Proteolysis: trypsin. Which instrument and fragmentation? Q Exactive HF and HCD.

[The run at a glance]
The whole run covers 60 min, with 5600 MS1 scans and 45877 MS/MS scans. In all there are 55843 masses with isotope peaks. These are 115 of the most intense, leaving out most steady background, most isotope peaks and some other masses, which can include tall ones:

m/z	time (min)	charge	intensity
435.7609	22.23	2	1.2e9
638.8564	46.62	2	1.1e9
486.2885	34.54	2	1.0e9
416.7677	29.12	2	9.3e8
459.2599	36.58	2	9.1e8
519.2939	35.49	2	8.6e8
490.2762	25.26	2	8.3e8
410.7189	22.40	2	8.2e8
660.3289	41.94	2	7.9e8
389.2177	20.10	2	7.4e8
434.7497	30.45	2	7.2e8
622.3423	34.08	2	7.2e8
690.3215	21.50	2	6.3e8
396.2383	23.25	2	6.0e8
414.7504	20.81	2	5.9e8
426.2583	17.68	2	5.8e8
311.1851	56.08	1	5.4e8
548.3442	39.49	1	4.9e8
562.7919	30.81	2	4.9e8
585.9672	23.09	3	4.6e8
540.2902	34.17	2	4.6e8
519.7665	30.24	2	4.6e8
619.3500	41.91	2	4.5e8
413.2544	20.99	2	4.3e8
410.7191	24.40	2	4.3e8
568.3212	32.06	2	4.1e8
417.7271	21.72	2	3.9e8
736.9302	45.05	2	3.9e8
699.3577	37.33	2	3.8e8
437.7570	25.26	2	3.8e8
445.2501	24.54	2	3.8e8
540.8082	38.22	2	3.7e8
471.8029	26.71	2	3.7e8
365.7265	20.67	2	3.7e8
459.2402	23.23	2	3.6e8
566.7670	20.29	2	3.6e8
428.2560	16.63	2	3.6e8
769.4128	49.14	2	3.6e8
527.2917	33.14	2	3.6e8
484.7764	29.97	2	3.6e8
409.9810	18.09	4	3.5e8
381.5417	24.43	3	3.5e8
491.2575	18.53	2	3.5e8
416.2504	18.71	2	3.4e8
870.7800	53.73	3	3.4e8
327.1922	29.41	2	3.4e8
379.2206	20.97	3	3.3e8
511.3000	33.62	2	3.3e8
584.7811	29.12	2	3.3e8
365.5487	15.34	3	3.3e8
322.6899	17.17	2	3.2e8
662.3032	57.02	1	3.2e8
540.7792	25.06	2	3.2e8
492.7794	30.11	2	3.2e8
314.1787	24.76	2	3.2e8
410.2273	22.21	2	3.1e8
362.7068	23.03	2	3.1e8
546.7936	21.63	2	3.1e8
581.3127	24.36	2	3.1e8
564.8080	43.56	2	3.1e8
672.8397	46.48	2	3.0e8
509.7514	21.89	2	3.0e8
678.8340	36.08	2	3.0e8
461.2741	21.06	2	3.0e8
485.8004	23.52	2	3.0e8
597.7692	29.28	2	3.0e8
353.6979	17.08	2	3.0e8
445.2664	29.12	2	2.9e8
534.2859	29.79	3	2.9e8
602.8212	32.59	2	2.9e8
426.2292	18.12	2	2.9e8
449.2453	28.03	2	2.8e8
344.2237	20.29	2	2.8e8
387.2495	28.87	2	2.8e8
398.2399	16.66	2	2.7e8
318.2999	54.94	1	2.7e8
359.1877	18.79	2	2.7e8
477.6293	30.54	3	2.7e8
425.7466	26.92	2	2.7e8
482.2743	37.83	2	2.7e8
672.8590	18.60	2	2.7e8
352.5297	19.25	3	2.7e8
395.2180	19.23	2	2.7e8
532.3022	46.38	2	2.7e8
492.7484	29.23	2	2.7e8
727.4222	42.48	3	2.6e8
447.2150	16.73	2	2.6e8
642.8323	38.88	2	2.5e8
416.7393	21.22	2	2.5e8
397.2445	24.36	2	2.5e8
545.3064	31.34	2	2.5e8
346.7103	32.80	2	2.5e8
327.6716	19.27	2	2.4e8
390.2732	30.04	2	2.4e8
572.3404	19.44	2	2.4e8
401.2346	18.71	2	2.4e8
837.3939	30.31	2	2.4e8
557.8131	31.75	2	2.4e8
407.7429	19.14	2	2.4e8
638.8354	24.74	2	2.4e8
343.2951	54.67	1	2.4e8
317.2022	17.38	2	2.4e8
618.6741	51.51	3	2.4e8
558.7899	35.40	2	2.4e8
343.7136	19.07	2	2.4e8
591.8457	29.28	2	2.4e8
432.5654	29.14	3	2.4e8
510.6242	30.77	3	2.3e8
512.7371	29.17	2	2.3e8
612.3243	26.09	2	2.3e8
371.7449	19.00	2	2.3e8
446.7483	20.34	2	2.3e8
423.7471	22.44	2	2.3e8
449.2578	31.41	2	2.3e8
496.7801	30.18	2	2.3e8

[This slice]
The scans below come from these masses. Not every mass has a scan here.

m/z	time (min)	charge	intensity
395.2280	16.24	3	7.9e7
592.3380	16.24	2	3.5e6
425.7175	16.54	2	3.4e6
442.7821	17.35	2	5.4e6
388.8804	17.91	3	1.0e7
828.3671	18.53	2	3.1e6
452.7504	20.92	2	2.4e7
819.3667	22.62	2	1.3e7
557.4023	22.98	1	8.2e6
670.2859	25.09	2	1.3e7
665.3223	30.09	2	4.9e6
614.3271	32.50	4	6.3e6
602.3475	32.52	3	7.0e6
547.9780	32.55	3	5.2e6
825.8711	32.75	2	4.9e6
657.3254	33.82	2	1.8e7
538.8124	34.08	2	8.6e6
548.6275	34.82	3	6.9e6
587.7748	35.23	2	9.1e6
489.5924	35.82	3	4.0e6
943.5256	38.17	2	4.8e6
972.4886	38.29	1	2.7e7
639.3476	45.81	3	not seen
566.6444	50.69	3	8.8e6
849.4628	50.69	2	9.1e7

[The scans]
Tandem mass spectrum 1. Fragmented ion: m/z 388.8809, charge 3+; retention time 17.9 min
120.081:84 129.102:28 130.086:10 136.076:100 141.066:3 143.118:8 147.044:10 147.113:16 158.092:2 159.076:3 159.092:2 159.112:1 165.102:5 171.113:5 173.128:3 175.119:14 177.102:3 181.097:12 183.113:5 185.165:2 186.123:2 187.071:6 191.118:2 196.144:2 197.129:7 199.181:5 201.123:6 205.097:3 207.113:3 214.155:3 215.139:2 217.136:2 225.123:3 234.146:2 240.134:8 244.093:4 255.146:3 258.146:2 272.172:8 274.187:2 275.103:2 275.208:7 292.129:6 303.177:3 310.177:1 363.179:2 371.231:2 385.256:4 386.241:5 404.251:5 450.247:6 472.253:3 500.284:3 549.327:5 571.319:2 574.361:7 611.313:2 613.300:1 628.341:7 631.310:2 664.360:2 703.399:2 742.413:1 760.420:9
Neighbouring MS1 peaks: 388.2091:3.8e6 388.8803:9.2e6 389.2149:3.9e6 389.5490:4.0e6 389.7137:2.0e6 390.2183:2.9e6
Assigned peaks:
y1 +K: 147.11
y2 +K: 275.21
y3 +E: 404.25
y5 +GI: 574.36
y6 +E: 703.40
y7 +G: 760.42
b2 +YQ: 292.13
y1-H2O: 129.10
y1-NH3: 130.09
y3-H2O: 386.24
y7-H2O: 742.41
b2-NH3: 275.10
internal GEG: 244.09
internal IEK: 371.23
Y immonium: 136.08
Candidate sequences:
1) YQLGEGIEKK (confidence 0.99)

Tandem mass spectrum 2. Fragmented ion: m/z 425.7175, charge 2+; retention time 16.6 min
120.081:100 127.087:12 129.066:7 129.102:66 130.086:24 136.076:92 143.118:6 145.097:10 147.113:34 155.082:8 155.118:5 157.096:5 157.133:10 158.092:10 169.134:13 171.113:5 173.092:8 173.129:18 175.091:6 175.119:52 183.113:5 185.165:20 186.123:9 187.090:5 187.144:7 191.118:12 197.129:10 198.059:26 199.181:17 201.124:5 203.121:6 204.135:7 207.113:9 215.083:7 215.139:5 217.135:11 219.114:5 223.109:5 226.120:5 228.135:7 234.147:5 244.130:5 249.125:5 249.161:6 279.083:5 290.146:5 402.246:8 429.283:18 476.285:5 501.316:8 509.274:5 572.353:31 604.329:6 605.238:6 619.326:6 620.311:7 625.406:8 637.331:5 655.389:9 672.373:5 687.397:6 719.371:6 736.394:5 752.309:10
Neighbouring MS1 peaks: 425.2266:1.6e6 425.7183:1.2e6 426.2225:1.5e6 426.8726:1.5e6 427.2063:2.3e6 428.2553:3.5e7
Assigned peaks:
y1 +R: 175.12
y3 +LN: 402.25
y4 +V: 501.32
y5 +A: 572.35
b2 +M(ox)M: 279.08
y1-NH3: 158.09
b2-CH4SO: 215.08
Candidate sequences:
1) M(ox)MAVLNR (confidence 0.35)
2) MM(ox)AVLNR (confidence 0.20)
3) something unlisted (confidence 0.45)
Localization is not certain.

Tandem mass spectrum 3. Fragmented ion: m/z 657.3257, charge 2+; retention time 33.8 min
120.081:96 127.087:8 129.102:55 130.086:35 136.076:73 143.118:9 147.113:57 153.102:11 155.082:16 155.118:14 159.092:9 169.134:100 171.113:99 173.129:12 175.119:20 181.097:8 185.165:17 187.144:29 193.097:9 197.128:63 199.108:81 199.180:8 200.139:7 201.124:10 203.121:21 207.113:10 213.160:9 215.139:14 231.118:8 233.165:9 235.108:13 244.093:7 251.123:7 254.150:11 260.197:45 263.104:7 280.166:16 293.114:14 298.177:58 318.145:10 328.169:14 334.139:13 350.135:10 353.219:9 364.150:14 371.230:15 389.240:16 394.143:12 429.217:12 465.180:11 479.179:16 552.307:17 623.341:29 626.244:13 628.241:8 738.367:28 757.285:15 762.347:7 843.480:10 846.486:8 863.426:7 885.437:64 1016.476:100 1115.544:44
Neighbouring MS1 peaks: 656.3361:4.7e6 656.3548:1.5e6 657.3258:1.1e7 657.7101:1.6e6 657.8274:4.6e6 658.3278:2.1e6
Assigned peaks:
y1 +K: 147.11
y2 +I: 260.20
y3 +E: 389.24
y4 +Y: 552.31
y5 +A: 623.34
y6 +D: 738.37
y7 +F: 885.44
y8 +M: 1016.48
y9 +V: 1115.54
b2 +TP: 199.11
b3 +V: 298.18
b4 +M: 429.22
b7 +FDA: 762.35
y1-H2O: 129.10
y1-NH3: 130.09
y3-H2O: 371.23
b2-H2O: 181.10
b3-H2O: 280.17
a2: 171.11
internal PV-CO: 169.13
internal PV: 197.13
internal VM-CO: 203.12
internal AY-CO: 207.11
internal VM: 231.12
internal AY: 235.11
internal FD: 263.10
internal YE: 293.11
internal PVM: 328.17
internal FDA: 334.14
internal DAY: 350.14
internal AYE: 364.15
internal MFD: 394.14
internal MFDA: 465.18
internal DAYE: 479.18
F immonium: 120.08
Y immonium: 136.08
Candidate sequences:
1) TPVMFDAYEIK (confidence 0.99)

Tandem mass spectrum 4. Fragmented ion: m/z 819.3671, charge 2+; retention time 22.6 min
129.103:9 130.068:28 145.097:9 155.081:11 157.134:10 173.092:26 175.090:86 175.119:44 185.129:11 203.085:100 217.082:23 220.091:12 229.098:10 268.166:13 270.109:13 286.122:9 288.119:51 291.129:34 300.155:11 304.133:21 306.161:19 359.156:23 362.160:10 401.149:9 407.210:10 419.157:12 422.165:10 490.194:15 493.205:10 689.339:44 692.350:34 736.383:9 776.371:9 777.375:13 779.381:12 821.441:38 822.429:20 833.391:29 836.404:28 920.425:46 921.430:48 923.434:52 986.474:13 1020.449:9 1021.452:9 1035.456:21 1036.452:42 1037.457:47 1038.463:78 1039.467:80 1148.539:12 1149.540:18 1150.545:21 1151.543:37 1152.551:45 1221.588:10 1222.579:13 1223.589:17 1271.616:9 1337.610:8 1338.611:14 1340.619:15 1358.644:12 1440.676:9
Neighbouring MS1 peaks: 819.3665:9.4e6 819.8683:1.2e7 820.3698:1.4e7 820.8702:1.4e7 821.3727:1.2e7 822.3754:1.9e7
Assigned peaks:
y1 +R: 175.12
y2 +M: 306.16
y3 +T: 407.21
y6 +PAN: 689.34
y7 +S: 776.37
y8 +G: 833.39
y9 +S: 920.43
y10 +D: 1035.46
y11 +L: 1148.54
b2 +MA: 203.09
b3 +T: 304.13
b4 +D: 419.16
b5 +A: 490.19
b3-H2O: 286.12
b4-H2O: 401.15
a2: 175.09
internal ATD-H2O: 270.11
internal ATD: 288.12
internal DAL: 300.16
internal ATDA: 359.16
y9 isotope: 921.43
Candidate sequences:
1) MATDALDSGSPANTMR (confidence 0.99)

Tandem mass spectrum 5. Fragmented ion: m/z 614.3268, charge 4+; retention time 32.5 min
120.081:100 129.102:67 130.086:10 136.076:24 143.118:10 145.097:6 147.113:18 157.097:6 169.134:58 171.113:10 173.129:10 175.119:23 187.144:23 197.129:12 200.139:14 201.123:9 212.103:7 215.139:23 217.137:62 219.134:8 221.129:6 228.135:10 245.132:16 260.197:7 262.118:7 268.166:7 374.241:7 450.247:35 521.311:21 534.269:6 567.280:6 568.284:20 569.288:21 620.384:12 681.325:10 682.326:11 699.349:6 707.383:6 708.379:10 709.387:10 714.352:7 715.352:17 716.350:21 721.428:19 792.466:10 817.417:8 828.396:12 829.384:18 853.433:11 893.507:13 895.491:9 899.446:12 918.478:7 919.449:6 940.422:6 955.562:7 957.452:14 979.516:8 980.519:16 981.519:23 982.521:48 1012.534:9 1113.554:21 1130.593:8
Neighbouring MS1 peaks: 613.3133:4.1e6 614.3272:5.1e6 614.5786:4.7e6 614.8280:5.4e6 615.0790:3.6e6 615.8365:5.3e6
Assigned peaks:
y1 +K: 147.11
y2 +L: 260.20
y3 +N: 374.24
y4 +F: 521.31
y5 +V: 620.38
y6 +T: 721.43
y7 +A: 792.47
y8 +T: 893.51
b2 +AK: 200.14
y1-H2O: 129.10
y1-NH3: 130.09
y18-NH3^2+: 1012.53
F immonium: 120.08
Y immonium: 136.08
Candidate sequences:
1) AKVDNYKELGLNSETATVFNLK (confidence 0.90)

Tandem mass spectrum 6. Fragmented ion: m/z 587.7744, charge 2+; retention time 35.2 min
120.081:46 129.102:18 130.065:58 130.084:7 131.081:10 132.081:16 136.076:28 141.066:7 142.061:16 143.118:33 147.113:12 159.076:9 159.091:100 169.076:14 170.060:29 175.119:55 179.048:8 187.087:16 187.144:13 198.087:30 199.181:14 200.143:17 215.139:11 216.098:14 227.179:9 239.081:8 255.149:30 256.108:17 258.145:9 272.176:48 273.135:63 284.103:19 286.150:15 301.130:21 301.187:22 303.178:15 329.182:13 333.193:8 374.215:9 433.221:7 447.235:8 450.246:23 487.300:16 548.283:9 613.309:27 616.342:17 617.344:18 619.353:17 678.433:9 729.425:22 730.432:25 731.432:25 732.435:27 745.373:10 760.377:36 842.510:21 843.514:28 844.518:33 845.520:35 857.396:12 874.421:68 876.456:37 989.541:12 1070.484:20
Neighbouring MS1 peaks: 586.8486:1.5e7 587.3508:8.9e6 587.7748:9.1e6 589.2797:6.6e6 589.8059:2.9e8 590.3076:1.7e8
Assigned peaks:
y1 +R: 175.12
y2 +Q: 303.18
y3 +F: 450.25
y4 +Y: 613.31
y5 +F: 760.38
y6 +N: 874.42
b2 +NW: 301.13
y2-NH3: 286.15
y3-NH3: 433.22
y6-NH3: 857.40
b2-NH3: 284.10
a2: 273.14
F immonium: 120.08
Y immonium: 136.08
W immonium: 159.09
Candidate sequences:
1) NWNFYFQR (confidence 0.99)

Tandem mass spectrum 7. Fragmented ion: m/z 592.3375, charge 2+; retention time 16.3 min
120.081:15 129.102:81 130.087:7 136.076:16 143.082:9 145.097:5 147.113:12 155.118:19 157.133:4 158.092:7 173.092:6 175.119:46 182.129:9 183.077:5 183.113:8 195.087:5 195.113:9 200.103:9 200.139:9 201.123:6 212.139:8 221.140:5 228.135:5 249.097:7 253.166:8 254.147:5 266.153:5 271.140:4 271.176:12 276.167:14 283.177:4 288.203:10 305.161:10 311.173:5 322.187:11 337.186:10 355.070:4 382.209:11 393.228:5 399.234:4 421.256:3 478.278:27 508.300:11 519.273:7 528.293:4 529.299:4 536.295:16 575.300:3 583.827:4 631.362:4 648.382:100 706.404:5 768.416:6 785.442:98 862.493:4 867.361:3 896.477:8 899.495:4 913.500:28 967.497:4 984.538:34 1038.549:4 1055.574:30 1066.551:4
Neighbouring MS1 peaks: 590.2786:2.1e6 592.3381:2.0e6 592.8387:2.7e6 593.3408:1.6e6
Assigned peaks:
y1 +R: 175.12
y2 +F: 322.19
y3 +V: 421.26
y4 +G: 478.28
y6 +GI: 648.38
y7 +H: 785.44
y7^2+: 393.23
y8 +Q: 913.50
y9 +A: 984.54
y10 +A: 1055.57
y10^2+: 528.29
b2 +KA: 200.14
b3 +A: 271.18
b4 +Q: 399.23
b5 +H: 536.30
b7 +GI: 706.40
b9 +GV: 862.49
y1-NH3: 158.09
y2-NH3: 305.16
y6-NH3: 631.36
y7-NH3: 768.42
y8-NH3: 896.48
y10-NH3: 1038.55
b2-H2O: 182.13
b2-NH3: 183.11
b3-H2O: 253.17
b3-NH3: 254.15
b5-NH3: 519.27
b6-H2O: 575.30
a5: 508.30
parent-NH3^2+: 583.83
internal AA: 143.08
internal HG: 195.09
internal AQ: 200.10
internal GIG: 228.14
internal AAQ: 271.14
F immonium: 120.08
Candidate sequences:
1) KAAQHGIGVFR (confidence 0.99)

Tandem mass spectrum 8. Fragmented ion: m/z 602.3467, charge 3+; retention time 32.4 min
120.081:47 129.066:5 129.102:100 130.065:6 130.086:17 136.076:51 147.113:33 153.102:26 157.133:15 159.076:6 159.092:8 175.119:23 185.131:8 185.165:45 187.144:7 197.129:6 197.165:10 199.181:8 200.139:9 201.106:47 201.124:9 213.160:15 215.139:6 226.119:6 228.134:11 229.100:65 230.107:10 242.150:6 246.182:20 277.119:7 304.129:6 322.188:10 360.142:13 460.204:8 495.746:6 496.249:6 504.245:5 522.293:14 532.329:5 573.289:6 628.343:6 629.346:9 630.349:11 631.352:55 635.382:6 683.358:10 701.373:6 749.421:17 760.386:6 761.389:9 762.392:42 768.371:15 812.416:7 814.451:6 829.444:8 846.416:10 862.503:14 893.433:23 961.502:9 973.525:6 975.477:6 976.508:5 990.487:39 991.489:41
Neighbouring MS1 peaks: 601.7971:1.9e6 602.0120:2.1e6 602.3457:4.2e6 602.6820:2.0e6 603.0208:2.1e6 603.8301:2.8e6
Assigned peaks:
y1 +K: 147.11
y2 +V: 246.18
y4 +FE: 522.29
y5 +I: 635.38
y6 +N: 749.42
y7 +I: 862.50
y1-H2O: 129.10
y1-NH3: 130.09
F immonium: 120.08
Candidate sequences:
1) KITDKDIQINIFEVK at M+1 (confidence 0.98)

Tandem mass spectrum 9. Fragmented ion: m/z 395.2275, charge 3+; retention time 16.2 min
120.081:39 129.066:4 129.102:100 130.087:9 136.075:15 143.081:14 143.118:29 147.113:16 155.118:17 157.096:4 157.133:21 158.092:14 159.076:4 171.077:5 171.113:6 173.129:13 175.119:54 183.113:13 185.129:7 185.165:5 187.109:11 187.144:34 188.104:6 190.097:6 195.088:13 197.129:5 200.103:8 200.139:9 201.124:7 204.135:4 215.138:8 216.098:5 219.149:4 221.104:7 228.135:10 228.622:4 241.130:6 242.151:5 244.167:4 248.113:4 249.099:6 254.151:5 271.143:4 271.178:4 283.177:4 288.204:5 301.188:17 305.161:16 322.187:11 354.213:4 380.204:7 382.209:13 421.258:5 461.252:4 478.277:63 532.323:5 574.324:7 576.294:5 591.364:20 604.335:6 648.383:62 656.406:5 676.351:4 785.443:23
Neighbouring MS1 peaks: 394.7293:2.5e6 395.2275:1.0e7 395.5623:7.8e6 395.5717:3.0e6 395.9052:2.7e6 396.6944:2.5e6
The same neutral mass as scan 7, in a different charge state and at about the same time. Shared peaks include scan 7's b2, b3, y1, y2, y3, y4, y6 and y7.
Assigned peaks:
y1 +R: 175.12
y2 +F: 322.19
y3 +V: 421.26
y4 +G: 478.28
y5 +I: 591.36
y6 +G: 648.38
y7 +H: 785.44
b2 +KA: 200.14
b3 +A: 271.18
b8^2+: 382.21
y1-NH3: 158.09
y2-NH3: 305.16
y4-NH3: 461.25
y5-NH3: 574.32
b2-NH3: 183.11
b3-NH3: 254.15
b6-NH3: 576.29
internal GV-CO: 129.10
internal AA: 143.08
internal GI-CO: 143.12
internal GV: 157.10
internal GI: 171.11
internal HG: 195.09
internal AQ: 200.10
internal GIG: 228.14
F immonium: 120.08
Candidate sequences:
1) KAAQHGIGVFR (confidence 0.99)

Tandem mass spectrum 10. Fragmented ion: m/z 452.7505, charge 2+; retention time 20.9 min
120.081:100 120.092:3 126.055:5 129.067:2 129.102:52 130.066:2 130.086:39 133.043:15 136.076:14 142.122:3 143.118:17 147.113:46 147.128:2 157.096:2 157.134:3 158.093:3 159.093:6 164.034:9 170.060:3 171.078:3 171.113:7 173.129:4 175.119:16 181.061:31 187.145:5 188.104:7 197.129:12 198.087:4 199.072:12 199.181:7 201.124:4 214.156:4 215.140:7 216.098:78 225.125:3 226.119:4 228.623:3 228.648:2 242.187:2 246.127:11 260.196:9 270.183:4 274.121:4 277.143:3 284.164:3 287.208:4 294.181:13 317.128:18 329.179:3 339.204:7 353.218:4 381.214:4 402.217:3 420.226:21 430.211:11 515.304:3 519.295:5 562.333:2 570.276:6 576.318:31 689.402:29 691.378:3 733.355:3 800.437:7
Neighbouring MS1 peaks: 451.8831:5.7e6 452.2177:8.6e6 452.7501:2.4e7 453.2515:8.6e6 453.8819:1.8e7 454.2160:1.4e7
Assigned peaks:
y1 +K: 147.11
y2 +I: 260.20
y3 +C(cam): 420.23
y4 +V: 519.30
y5 +G: 576.32
y6 +L: 689.40
b2 +SQ: 216.10
b3 +L: 329.18
y1-H2O: 129.10
y1-NH3: 130.09
y2-H2O: 242.19
y3-H2O: 402.22
y7-NH3: 800.44
b2-H2O: 198.09
b2-NH3: 199.07
a2: 188.10
internal LGV: 270.18
internal GVC(cam): 317.13
internal LGVC(cam): 430.21
C(cam) immonium: 133.04
Candidate sequences:
1) SQLGVC(cam)IK (confidence 0.99)

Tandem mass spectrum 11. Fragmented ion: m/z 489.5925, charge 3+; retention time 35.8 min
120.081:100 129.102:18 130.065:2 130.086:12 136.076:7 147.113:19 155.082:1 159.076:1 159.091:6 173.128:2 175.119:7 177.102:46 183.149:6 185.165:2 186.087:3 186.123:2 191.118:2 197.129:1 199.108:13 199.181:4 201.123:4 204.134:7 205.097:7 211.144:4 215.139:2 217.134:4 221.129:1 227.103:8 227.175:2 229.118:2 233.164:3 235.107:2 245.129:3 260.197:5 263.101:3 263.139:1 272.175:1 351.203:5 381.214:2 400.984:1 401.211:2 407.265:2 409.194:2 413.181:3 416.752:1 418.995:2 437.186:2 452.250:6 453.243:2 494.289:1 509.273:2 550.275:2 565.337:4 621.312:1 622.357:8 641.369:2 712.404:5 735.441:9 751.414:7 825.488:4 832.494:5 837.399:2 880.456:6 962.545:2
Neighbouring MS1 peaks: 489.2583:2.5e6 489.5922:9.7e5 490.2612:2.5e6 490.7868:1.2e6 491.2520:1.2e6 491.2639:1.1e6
Assigned peaks:
y1 +K: 147.11
y2 +L: 260.20
y3 +F: 407.27
y3^2+: 204.13
y5 +FS: 641.37
y6 +A: 712.40
y7 +L: 825.49
y8 +H: 962.55
b2 +GF: 205.10
y1-H2O: 129.10
y1-NH3: 130.09
a2: 177.10
internal AN: 186.09
internal FS: 235.11
internal ANNH: 437.19
F immonium: 120.08
Candidate sequences:
1) GFANNHLAFSFLK at M+1 (confidence 0.99)

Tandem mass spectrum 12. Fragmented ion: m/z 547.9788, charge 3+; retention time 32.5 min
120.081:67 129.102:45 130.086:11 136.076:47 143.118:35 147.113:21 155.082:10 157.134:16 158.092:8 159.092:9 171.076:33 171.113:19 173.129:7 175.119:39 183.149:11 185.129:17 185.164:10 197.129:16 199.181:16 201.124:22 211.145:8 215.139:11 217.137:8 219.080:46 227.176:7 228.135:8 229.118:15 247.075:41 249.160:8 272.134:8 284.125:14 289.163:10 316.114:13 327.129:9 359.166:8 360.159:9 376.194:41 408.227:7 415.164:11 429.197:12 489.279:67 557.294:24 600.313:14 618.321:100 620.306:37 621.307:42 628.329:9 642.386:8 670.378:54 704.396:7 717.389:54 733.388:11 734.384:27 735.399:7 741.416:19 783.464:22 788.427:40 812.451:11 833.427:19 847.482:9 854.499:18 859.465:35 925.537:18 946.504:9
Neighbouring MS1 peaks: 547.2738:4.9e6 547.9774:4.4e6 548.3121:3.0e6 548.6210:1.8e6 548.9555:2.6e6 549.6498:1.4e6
Assigned peaks:
y1 +R: 175.12
y2 +N: 289.16
y3 +S: 376.19
y4 +L: 489.28
y5 +E: 618.32
y6 +V: 717.39
y7 +A: 788.43
y8 +A: 859.47
b5: 557.29
b6 +I: 670.38
b7 +I: 783.46
b8 +A: 854.50
b9 +A: 925.54
y1-NH3: 158.09
y2-NH3: 272.13
y3-NH3: 359.17
y5-H2O: 600.31
a6: 642.39
internal DEA: 316.11
internal DEAI: 429.20
Candidate sequences:
1) IKDEAIIAAVELSNR (confidence 0.98)

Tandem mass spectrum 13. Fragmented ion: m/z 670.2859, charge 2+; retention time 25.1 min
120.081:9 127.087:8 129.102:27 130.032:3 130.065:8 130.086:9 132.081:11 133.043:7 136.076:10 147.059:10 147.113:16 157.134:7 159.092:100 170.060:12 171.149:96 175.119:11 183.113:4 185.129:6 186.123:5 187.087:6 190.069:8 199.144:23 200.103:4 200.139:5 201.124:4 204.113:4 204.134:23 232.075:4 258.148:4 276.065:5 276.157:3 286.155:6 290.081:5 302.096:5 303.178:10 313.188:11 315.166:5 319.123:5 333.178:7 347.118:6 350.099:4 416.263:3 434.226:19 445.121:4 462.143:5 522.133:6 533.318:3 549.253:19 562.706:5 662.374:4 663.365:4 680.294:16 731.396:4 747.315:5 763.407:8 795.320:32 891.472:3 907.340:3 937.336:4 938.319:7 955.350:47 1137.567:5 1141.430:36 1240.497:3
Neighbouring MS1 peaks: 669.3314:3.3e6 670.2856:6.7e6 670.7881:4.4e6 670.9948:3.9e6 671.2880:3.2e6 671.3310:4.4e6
Assigned peaks:
y1 +K: 147.11
y2 +G: 204.13
y3 +E: 333.18
y4 +T: 434.23
y5 +D: 549.25
y6 +M: 680.29
y7 +D: 795.32
y8 +C(cam): 955.35
y9 +W: 1141.43
y10 +V: 1240.50
b2 +VV: 199.14
y1-H2O: 129.10
y1-NH3: 130.09
y2-H2O: 186.12
y3-H2O: 315.17
y8-H2O: 937.34
y8-NH3: 938.32
y9-NH3^2+: 562.71
a2: 171.15
internal C(cam)D: 276.07
internal VW: 286.16
internal WC(cam)-CO: 319.12
internal WC(cam): 347.12
internal WC(cam)D: 462.14
internal C(cam)DMD: 522.13
C(cam) immonium: 133.04
W immonium: 159.09
Candidate sequences:
1) VVWC(cam)DMDTEGK (confidence 0.99)

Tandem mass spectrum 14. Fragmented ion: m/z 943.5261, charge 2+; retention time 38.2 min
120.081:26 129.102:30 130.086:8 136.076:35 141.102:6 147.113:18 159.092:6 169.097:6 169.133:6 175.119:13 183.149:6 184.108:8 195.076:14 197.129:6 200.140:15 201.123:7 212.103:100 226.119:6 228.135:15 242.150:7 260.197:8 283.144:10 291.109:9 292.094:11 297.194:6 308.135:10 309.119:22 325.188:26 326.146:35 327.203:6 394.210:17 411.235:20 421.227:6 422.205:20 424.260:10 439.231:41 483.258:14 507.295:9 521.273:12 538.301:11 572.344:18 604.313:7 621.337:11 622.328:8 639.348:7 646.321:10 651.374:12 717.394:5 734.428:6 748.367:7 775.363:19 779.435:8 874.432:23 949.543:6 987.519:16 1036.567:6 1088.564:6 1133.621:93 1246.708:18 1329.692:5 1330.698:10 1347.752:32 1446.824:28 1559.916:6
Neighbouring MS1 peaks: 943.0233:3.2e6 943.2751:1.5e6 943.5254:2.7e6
Assigned peaks:
y1 +K: 147.11
y2 +I: 260.20
y5 +YEV: 651.37
y6 +Q: 779.44
y8 +GL: 949.54
y9 +S: 1036.57
y10 +P: 1133.62
y11 +L: 1246.71
y12 +T: 1347.75
y13 +V: 1446.82
y14 +I: 1559.92
b2 +NP: 212.10
b3 +N: 326.15
b4 +I: 439.23
b5 +V: 538.30
b6 +T: 639.35
y1-H2O: 129.10
y1-NH3: 130.09
b2-NH3: 195.08
b3-H2O: 308.14
b3-NH3: 309.12
b4-H2O: 421.23
b4-NH3: 422.21
b5-NH3: 521.27
b6-H2O: 621.34
b6-NH3: 622.33
b7-H2O: 734.43
a2: 184.11
a4: 411.24
internal NI-CO: 200.14
internal VT: 201.12
internal NI: 228.14
internal LQ: 242.15
internal PNI: 325.19
internal NIV: 327.20
internal PNIV: 424.26
internal PSGLQ: 483.26
internal PSGLQY: 646.32
Y immonium: 136.08
Candidate sequences:
1) NPNIVTLPSGLQYEVIK at M+1 (confidence 0.99)

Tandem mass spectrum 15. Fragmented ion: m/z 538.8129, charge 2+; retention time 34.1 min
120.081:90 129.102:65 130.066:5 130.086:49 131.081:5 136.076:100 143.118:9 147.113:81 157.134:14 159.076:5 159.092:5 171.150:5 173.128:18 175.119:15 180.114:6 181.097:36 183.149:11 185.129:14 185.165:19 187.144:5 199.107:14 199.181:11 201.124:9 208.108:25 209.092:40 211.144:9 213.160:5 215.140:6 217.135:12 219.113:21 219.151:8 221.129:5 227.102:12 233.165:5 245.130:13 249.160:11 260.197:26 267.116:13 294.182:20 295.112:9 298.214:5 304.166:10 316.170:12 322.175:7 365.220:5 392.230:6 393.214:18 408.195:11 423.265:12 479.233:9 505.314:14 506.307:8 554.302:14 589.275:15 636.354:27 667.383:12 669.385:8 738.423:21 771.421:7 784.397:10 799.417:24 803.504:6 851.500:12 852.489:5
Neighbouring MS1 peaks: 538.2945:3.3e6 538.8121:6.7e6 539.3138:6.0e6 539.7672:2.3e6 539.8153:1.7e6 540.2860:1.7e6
Assigned peaks:
y1 +K: 147.11
y2 +I: 260.20
y3 +Y: 423.27
y4 +M: 554.30
y5 +L: 667.38
y6 +A: 738.42
y7 +I: 851.50
y1-H2O: 129.10
y1-NH3: 130.09
b2-H2O: 208.11
b2-NH3: 209.09
b3-NH3: 322.18
b4-H2O: 392.23
b4-NH3: 393.21
b5-H2O: 505.31
b6-H2O: 636.35
b7-H2O: 799.42
internal IA-CO: 157.13
internal PI-CO: 183.15
internal IA: 185.13
internal PI: 211.14
internal LM-CO: 217.14
internal LM: 245.13
internal MY-CO: 267.12
internal MY: 295.11
internal IAL: 298.21
internal ALM: 316.17
internal LMY: 408.20
internal ALMY: 479.23
Y immonium: 136.08
Candidate sequences:
1) QPIALMYIK (confidence 0.99)

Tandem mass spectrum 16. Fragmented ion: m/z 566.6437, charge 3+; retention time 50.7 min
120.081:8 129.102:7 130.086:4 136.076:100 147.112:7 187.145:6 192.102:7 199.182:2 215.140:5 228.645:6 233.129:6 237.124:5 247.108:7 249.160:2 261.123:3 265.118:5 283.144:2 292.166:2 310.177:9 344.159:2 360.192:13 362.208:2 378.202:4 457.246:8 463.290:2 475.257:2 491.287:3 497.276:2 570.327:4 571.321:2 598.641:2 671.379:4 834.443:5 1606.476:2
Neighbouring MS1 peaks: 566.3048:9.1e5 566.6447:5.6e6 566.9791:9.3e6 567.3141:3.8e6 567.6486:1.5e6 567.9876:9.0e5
Assigned peaks:
y1 +K: 147.11
y2 +Y: 310.18
y3 +F: 457.25
y4 +L: 570.33
y5 +T: 671.38
y6 +Y: 834.44
b2 +YT: 265.12
b3 +L: 378.20
b4 +L: 491.29
y1-H2O: 129.10
y1-NH3: 130.09
y2-H2O: 292.17
b2-H2O: 247.11
b3-H2O: 360.19
a2: 237.12
a4: 463.29
internal TL-CO: 187.15
internal TL: 215.14
internal PY-CO: 233.13
internal PY: 261.12
internal TLF: 362.21
F immonium: 120.08
Y immonium: 136.08
Candidate sequences:
1) YTLLPYLYTLFYK (confidence 0.99)

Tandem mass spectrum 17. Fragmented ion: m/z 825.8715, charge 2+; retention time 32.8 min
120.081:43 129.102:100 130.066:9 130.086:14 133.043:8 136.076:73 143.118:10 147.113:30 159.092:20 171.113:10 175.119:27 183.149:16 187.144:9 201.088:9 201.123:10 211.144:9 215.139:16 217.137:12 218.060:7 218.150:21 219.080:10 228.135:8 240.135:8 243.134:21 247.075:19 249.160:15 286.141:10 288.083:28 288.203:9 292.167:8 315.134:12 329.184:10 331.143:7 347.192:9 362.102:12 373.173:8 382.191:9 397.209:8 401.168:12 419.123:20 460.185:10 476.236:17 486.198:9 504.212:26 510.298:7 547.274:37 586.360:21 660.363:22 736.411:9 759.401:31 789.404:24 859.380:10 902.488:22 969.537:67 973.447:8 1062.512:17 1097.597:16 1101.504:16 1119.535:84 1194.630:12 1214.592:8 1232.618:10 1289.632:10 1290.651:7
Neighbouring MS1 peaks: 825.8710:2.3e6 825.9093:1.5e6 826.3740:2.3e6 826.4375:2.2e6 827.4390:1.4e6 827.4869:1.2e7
Assigned peaks:
y1 +K: 147.11
y2 +A: 218.15
y3 +E: 347.19
y4 +E: 476.24
y5 +A: 547.27
y6 +I: 660.36
y7 +E: 789.40
y8 +L: 902.49
y9 +C(cam): 1062.51
y10 +G: 1119.54
y11 +L: 1232.62
y12 +G: 1289.63
b2 +MD: 247.08
b3 +D: 362.10
b4 +G: 419.12
y1-H2O: 129.10
y1-NH3: 130.09
y2-NH3: 201.12
y3-H2O: 329.18
a2: 219.08
internal GLG: 228.14
internal DGL: 286.14
internal DDG: 288.08
internal LGC(cam): 331.14
internal DDGL: 401.17
internal GC(cam)LE: 460.19
C(cam) immonium: 133.04
Candidate sequences:
1) MDDGLGC(cam)LEIAEEAK (confidence 0.99)

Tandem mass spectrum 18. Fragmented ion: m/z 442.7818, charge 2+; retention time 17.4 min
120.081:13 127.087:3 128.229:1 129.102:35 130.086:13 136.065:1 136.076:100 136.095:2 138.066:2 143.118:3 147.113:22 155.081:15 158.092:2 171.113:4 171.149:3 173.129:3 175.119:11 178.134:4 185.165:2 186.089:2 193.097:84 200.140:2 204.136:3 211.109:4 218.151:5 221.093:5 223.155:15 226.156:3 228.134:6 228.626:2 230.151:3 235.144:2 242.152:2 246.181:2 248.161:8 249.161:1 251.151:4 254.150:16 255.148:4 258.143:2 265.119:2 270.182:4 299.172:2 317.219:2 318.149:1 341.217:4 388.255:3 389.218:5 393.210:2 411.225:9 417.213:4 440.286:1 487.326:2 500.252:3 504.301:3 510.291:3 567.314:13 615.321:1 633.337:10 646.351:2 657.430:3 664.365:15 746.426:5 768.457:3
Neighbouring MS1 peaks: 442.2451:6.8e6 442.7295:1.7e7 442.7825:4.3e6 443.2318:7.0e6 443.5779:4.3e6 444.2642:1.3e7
Assigned peaks:
y1 +K: 147.11
y2 +A: 218.15
y3 +V: 317.22
y4 +A: 388.26
y5 +V: 487.33
y7 +AV: 657.43
b2 +VQ: 228.13
b3 +A: 299.17
y1-H2O: 129.10
y1-NH3: 130.09
y8-NH3: 768.46
b2-NH3: 211.11
a2: 200.14
Candidate sequences:
1) VQAVVAVAK (confidence 0.90)

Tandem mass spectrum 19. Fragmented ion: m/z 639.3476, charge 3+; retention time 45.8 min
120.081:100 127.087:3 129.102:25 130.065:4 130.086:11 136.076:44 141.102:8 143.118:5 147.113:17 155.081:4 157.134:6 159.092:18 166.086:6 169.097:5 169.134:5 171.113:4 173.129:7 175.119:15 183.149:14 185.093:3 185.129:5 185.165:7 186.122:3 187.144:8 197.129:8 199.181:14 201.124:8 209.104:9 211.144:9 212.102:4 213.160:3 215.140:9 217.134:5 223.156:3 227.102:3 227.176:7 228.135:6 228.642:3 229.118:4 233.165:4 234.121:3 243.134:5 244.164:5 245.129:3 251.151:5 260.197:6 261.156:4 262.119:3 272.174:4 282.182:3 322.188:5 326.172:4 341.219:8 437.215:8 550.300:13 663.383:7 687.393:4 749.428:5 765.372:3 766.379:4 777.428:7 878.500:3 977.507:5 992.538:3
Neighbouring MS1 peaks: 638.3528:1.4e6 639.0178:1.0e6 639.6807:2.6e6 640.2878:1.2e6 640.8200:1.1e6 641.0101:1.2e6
Assigned peaks:
y1 +K: 147.11
y2 +L: 260.20
y3^2+ +L: 187.14
y7: 878.50
y8 +N: 992.54
b2 +AH: 209.10
b3 +L: 322.19
b4 +D: 437.22
b5 +L: 550.30
b6 +L: 663.38
b7 +N: 777.43
y1-H2O: 129.10
y1-NH3: 130.09
a7: 749.43
internal LLN: 341.22
F immonium: 120.08
Candidate sequences:
1) AHLDLLNFNEFQTLLK (confidence 0.99)

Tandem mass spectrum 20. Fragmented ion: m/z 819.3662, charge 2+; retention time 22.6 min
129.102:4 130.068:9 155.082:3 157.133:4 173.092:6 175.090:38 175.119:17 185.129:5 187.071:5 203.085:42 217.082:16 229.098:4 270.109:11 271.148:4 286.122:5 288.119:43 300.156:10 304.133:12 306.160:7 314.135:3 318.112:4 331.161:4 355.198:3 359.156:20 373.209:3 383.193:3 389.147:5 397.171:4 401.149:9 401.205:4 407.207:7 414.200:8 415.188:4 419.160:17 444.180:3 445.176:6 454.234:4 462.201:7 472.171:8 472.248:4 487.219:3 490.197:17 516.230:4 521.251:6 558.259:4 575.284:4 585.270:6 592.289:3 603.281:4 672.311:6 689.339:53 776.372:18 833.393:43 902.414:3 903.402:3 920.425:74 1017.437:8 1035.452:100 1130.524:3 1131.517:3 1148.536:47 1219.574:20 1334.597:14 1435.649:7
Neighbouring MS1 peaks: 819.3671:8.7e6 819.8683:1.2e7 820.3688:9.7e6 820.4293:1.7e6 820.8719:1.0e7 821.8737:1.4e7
Same precursor as scan 4 and at about the same time. Shared peaks include scan 4's y2, y3, y6, y7, y8, y9, y10 and y11.
Assigned peaks:
y1 +R: 175.12
y2 +M: 306.16
y3 +T: 407.21
y4 +N: 521.25
y5 +A: 592.29
y6 +P: 689.34
y7 +S: 776.37
y8 +G: 833.39
y9 +S: 920.43
y10 +D: 1035.45
y11 +L: 1148.54
y12 +A: 1219.57
y13 +D: 1334.60
y14 +T: 1435.65
b2 +MA: 203.09
b3 +T: 304.13
b4 +D: 419.16
b5 +A: 490.20
b6 +L: 603.28
y6-NH3: 672.31
y9-H2O: 902.41
y9-NH3: 903.40
y10-H2O: 1017.44
y11-H2O: 1130.52
y11-NH3: 1131.52
b3-H2O: 286.12
b4-H2O: 401.15
b6-H2O: 585.27
a2: 175.09
a5: 462.20
a6: 575.28
internal AT-H2O: 155.08
internal AL-CO: 157.13
internal AT: 173.09
internal AL: 185.13
internal DA: 187.07
internal TD: 217.08
internal ATD-H2O: 270.11
internal ATD: 288.12
internal DAL: 300.16
internal ATDA: 359.16
internal TDAL: 401.21
Candidate sequences:
1) MATDALDSGSPANTMR (confidence 0.99)

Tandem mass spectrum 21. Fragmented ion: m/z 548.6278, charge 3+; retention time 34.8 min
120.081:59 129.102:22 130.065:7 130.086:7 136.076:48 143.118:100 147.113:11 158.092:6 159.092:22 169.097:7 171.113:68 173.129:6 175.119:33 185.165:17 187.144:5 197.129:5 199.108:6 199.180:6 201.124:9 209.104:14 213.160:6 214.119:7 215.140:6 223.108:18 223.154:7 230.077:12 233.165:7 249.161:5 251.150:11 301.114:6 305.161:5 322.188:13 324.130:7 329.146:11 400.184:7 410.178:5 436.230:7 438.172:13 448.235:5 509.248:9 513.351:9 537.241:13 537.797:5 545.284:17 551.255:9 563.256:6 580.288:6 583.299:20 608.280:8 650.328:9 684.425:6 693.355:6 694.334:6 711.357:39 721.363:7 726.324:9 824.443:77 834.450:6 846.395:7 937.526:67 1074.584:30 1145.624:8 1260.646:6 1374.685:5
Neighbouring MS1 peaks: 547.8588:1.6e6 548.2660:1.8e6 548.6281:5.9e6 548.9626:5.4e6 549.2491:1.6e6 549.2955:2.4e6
Assigned peaks:
y1 +R: 175.12
y2 +F: 322.19
y3 +N: 436.23
y4 +F: 583.30
y5 +Q: 711.36
y6 +L: 824.44
y7 +L: 937.53
y8 +H: 1074.58
y8^2+: 537.80
y9 +A: 1145.62
y10 +D: 1260.65
y11 +N: 1374.69
b2 +VA: 171.11
y1-NH3: 158.09
y2-NH3: 305.16
y5-NH3: 694.33
a2: 143.12
internal AH: 209.10
internal VN: 214.12
internal HL-CO: 223.15
internal ND: 230.08
internal HL: 251.15
internal NDA: 301.11
internal DAH: 324.13
internal VND: 329.15
internal AVND: 400.18
internal NDAH: 438.17
F immonium: 120.08
Candidate sequences:
1) VAVNDAHLLQFNFR (confidence 0.99)

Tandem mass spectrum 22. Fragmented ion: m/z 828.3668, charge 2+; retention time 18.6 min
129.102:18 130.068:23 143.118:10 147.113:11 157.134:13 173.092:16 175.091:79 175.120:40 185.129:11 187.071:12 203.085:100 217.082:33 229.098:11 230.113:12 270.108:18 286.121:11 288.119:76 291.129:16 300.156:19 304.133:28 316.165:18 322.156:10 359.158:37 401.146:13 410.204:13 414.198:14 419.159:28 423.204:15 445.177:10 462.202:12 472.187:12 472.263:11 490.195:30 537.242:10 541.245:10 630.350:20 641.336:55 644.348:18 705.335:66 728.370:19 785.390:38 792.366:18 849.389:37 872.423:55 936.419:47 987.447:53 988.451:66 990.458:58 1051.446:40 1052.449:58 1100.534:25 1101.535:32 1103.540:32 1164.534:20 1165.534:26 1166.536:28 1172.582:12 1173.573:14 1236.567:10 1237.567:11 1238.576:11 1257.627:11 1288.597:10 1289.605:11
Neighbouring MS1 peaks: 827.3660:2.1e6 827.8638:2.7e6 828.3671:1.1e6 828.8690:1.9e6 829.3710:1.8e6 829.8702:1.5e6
Assigned peaks:
y1 +R: 175.12
y2 +M(ox): 322.16
y3 +T: 423.20
y4 +N: 537.24
y6 +PA: 705.34
y7 +S: 792.37
y8 +G: 849.39
y9 +S: 936.42
y10 +D: 1051.45
y11 +L: 1164.53
b2 +MA: 203.09
b3 +T: 304.13
b4 +D: 419.16
b5 +A: 490.20
y6-CH4SO: 641.34
y7-CH4SO: 728.37
y8-CH4SO: 785.39
y9-CH4SO: 872.42
y10-CH4SO: 987.45
y11-CH4SO: 1100.53
b3-H2O: 286.12
b4-H2O: 401.15
b5-H2O: 472.19
a2: 175.09
a5: 462.20
internal ATD-H2O: 270.11
internal ATD: 288.12
internal DAL: 300.16
internal ATDA: 359.16
y10-CH4SO isotope: 988.45
y10 isotope: 1052.45
y11-CH4SO isotope: 1101.54
y11 isotope: 1165.53
y11 2nd isotope: 1166.54
Candidate sequences:
1) MATDALDSGSPANTM(ox)R at M+2 (confidence 0.99)

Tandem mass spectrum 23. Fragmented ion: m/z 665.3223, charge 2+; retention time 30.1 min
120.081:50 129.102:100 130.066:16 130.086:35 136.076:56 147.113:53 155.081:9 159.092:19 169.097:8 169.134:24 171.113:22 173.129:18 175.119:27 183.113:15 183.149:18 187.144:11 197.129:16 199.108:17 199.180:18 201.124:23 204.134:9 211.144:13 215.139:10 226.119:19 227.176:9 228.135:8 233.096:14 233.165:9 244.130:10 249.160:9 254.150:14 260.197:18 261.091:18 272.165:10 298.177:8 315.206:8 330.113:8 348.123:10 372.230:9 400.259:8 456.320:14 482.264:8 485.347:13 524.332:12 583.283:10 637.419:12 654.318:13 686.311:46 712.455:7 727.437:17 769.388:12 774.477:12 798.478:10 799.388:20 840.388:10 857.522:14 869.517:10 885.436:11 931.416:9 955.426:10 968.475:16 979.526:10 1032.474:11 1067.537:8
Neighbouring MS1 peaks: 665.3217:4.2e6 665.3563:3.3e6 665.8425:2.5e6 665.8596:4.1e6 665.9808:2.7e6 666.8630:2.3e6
Compared with scan 3, this peptide measures about 15.99 Da heavier. The peaks in common include that scan's b2, b3, y1, y2 and y7. Moved by the same mass: scan 3's y8 to 1032.47.
Assigned peaks:
y1 +K: 147.11
y2 +I: 260.20
y7: 885.44
y8 +M(ox): 1032.47
b2 +TP: 199.11
b3 +V: 298.18
y1-H2O: 129.10
y1-NH3: 130.09
y8-CH4SO: 968.48
y9-CH4SO: 1067.54
a2: 171.11
F immonium: 120.08
Y immonium: 136.08
Candidate sequences:
1) TPVM(ox)FDAYEIK (confidence 0.99)

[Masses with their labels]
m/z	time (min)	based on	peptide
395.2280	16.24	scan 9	KAAQHGIGVFR
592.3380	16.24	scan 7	KAAQHGIGVFR
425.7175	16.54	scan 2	M(ox)MAVLNR (only a guess)
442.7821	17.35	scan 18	VQAVVAVAK
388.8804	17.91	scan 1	YQLGEGIEKK
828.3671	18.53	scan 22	MATDALDSGSPANTM(ox)R at M+2
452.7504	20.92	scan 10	SQLGVC(cam)IK
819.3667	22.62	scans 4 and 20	MATDALDSGSPANTMR
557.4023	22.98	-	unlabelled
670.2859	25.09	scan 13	VVWC(cam)DMDTEGK
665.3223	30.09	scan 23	TPVM(ox)FDAYEIK
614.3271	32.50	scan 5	AKVDNYKELGLNSETATVFNLK
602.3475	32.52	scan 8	KITDKDIQINIFEVK at M+1
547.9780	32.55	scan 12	IKDEAIIAAVELSNR
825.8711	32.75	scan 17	MDDGLGC(cam)LEIAEEAK
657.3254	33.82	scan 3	TPVMFDAYEIK
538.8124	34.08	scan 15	QPIALMYIK
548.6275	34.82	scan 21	VAVNDAHLLQFNFR
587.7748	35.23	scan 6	NWNFYFQR
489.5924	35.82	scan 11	GFANNHLAFSFLK at M+1
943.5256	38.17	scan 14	NPNIVTLPSGLQYEVIK at M+1
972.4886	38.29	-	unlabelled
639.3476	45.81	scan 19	AHLDLLNFNEFQTLLK
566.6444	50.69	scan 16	YTLLPYLYTLFYK
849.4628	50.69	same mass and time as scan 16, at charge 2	YTLLPYLYTLFYK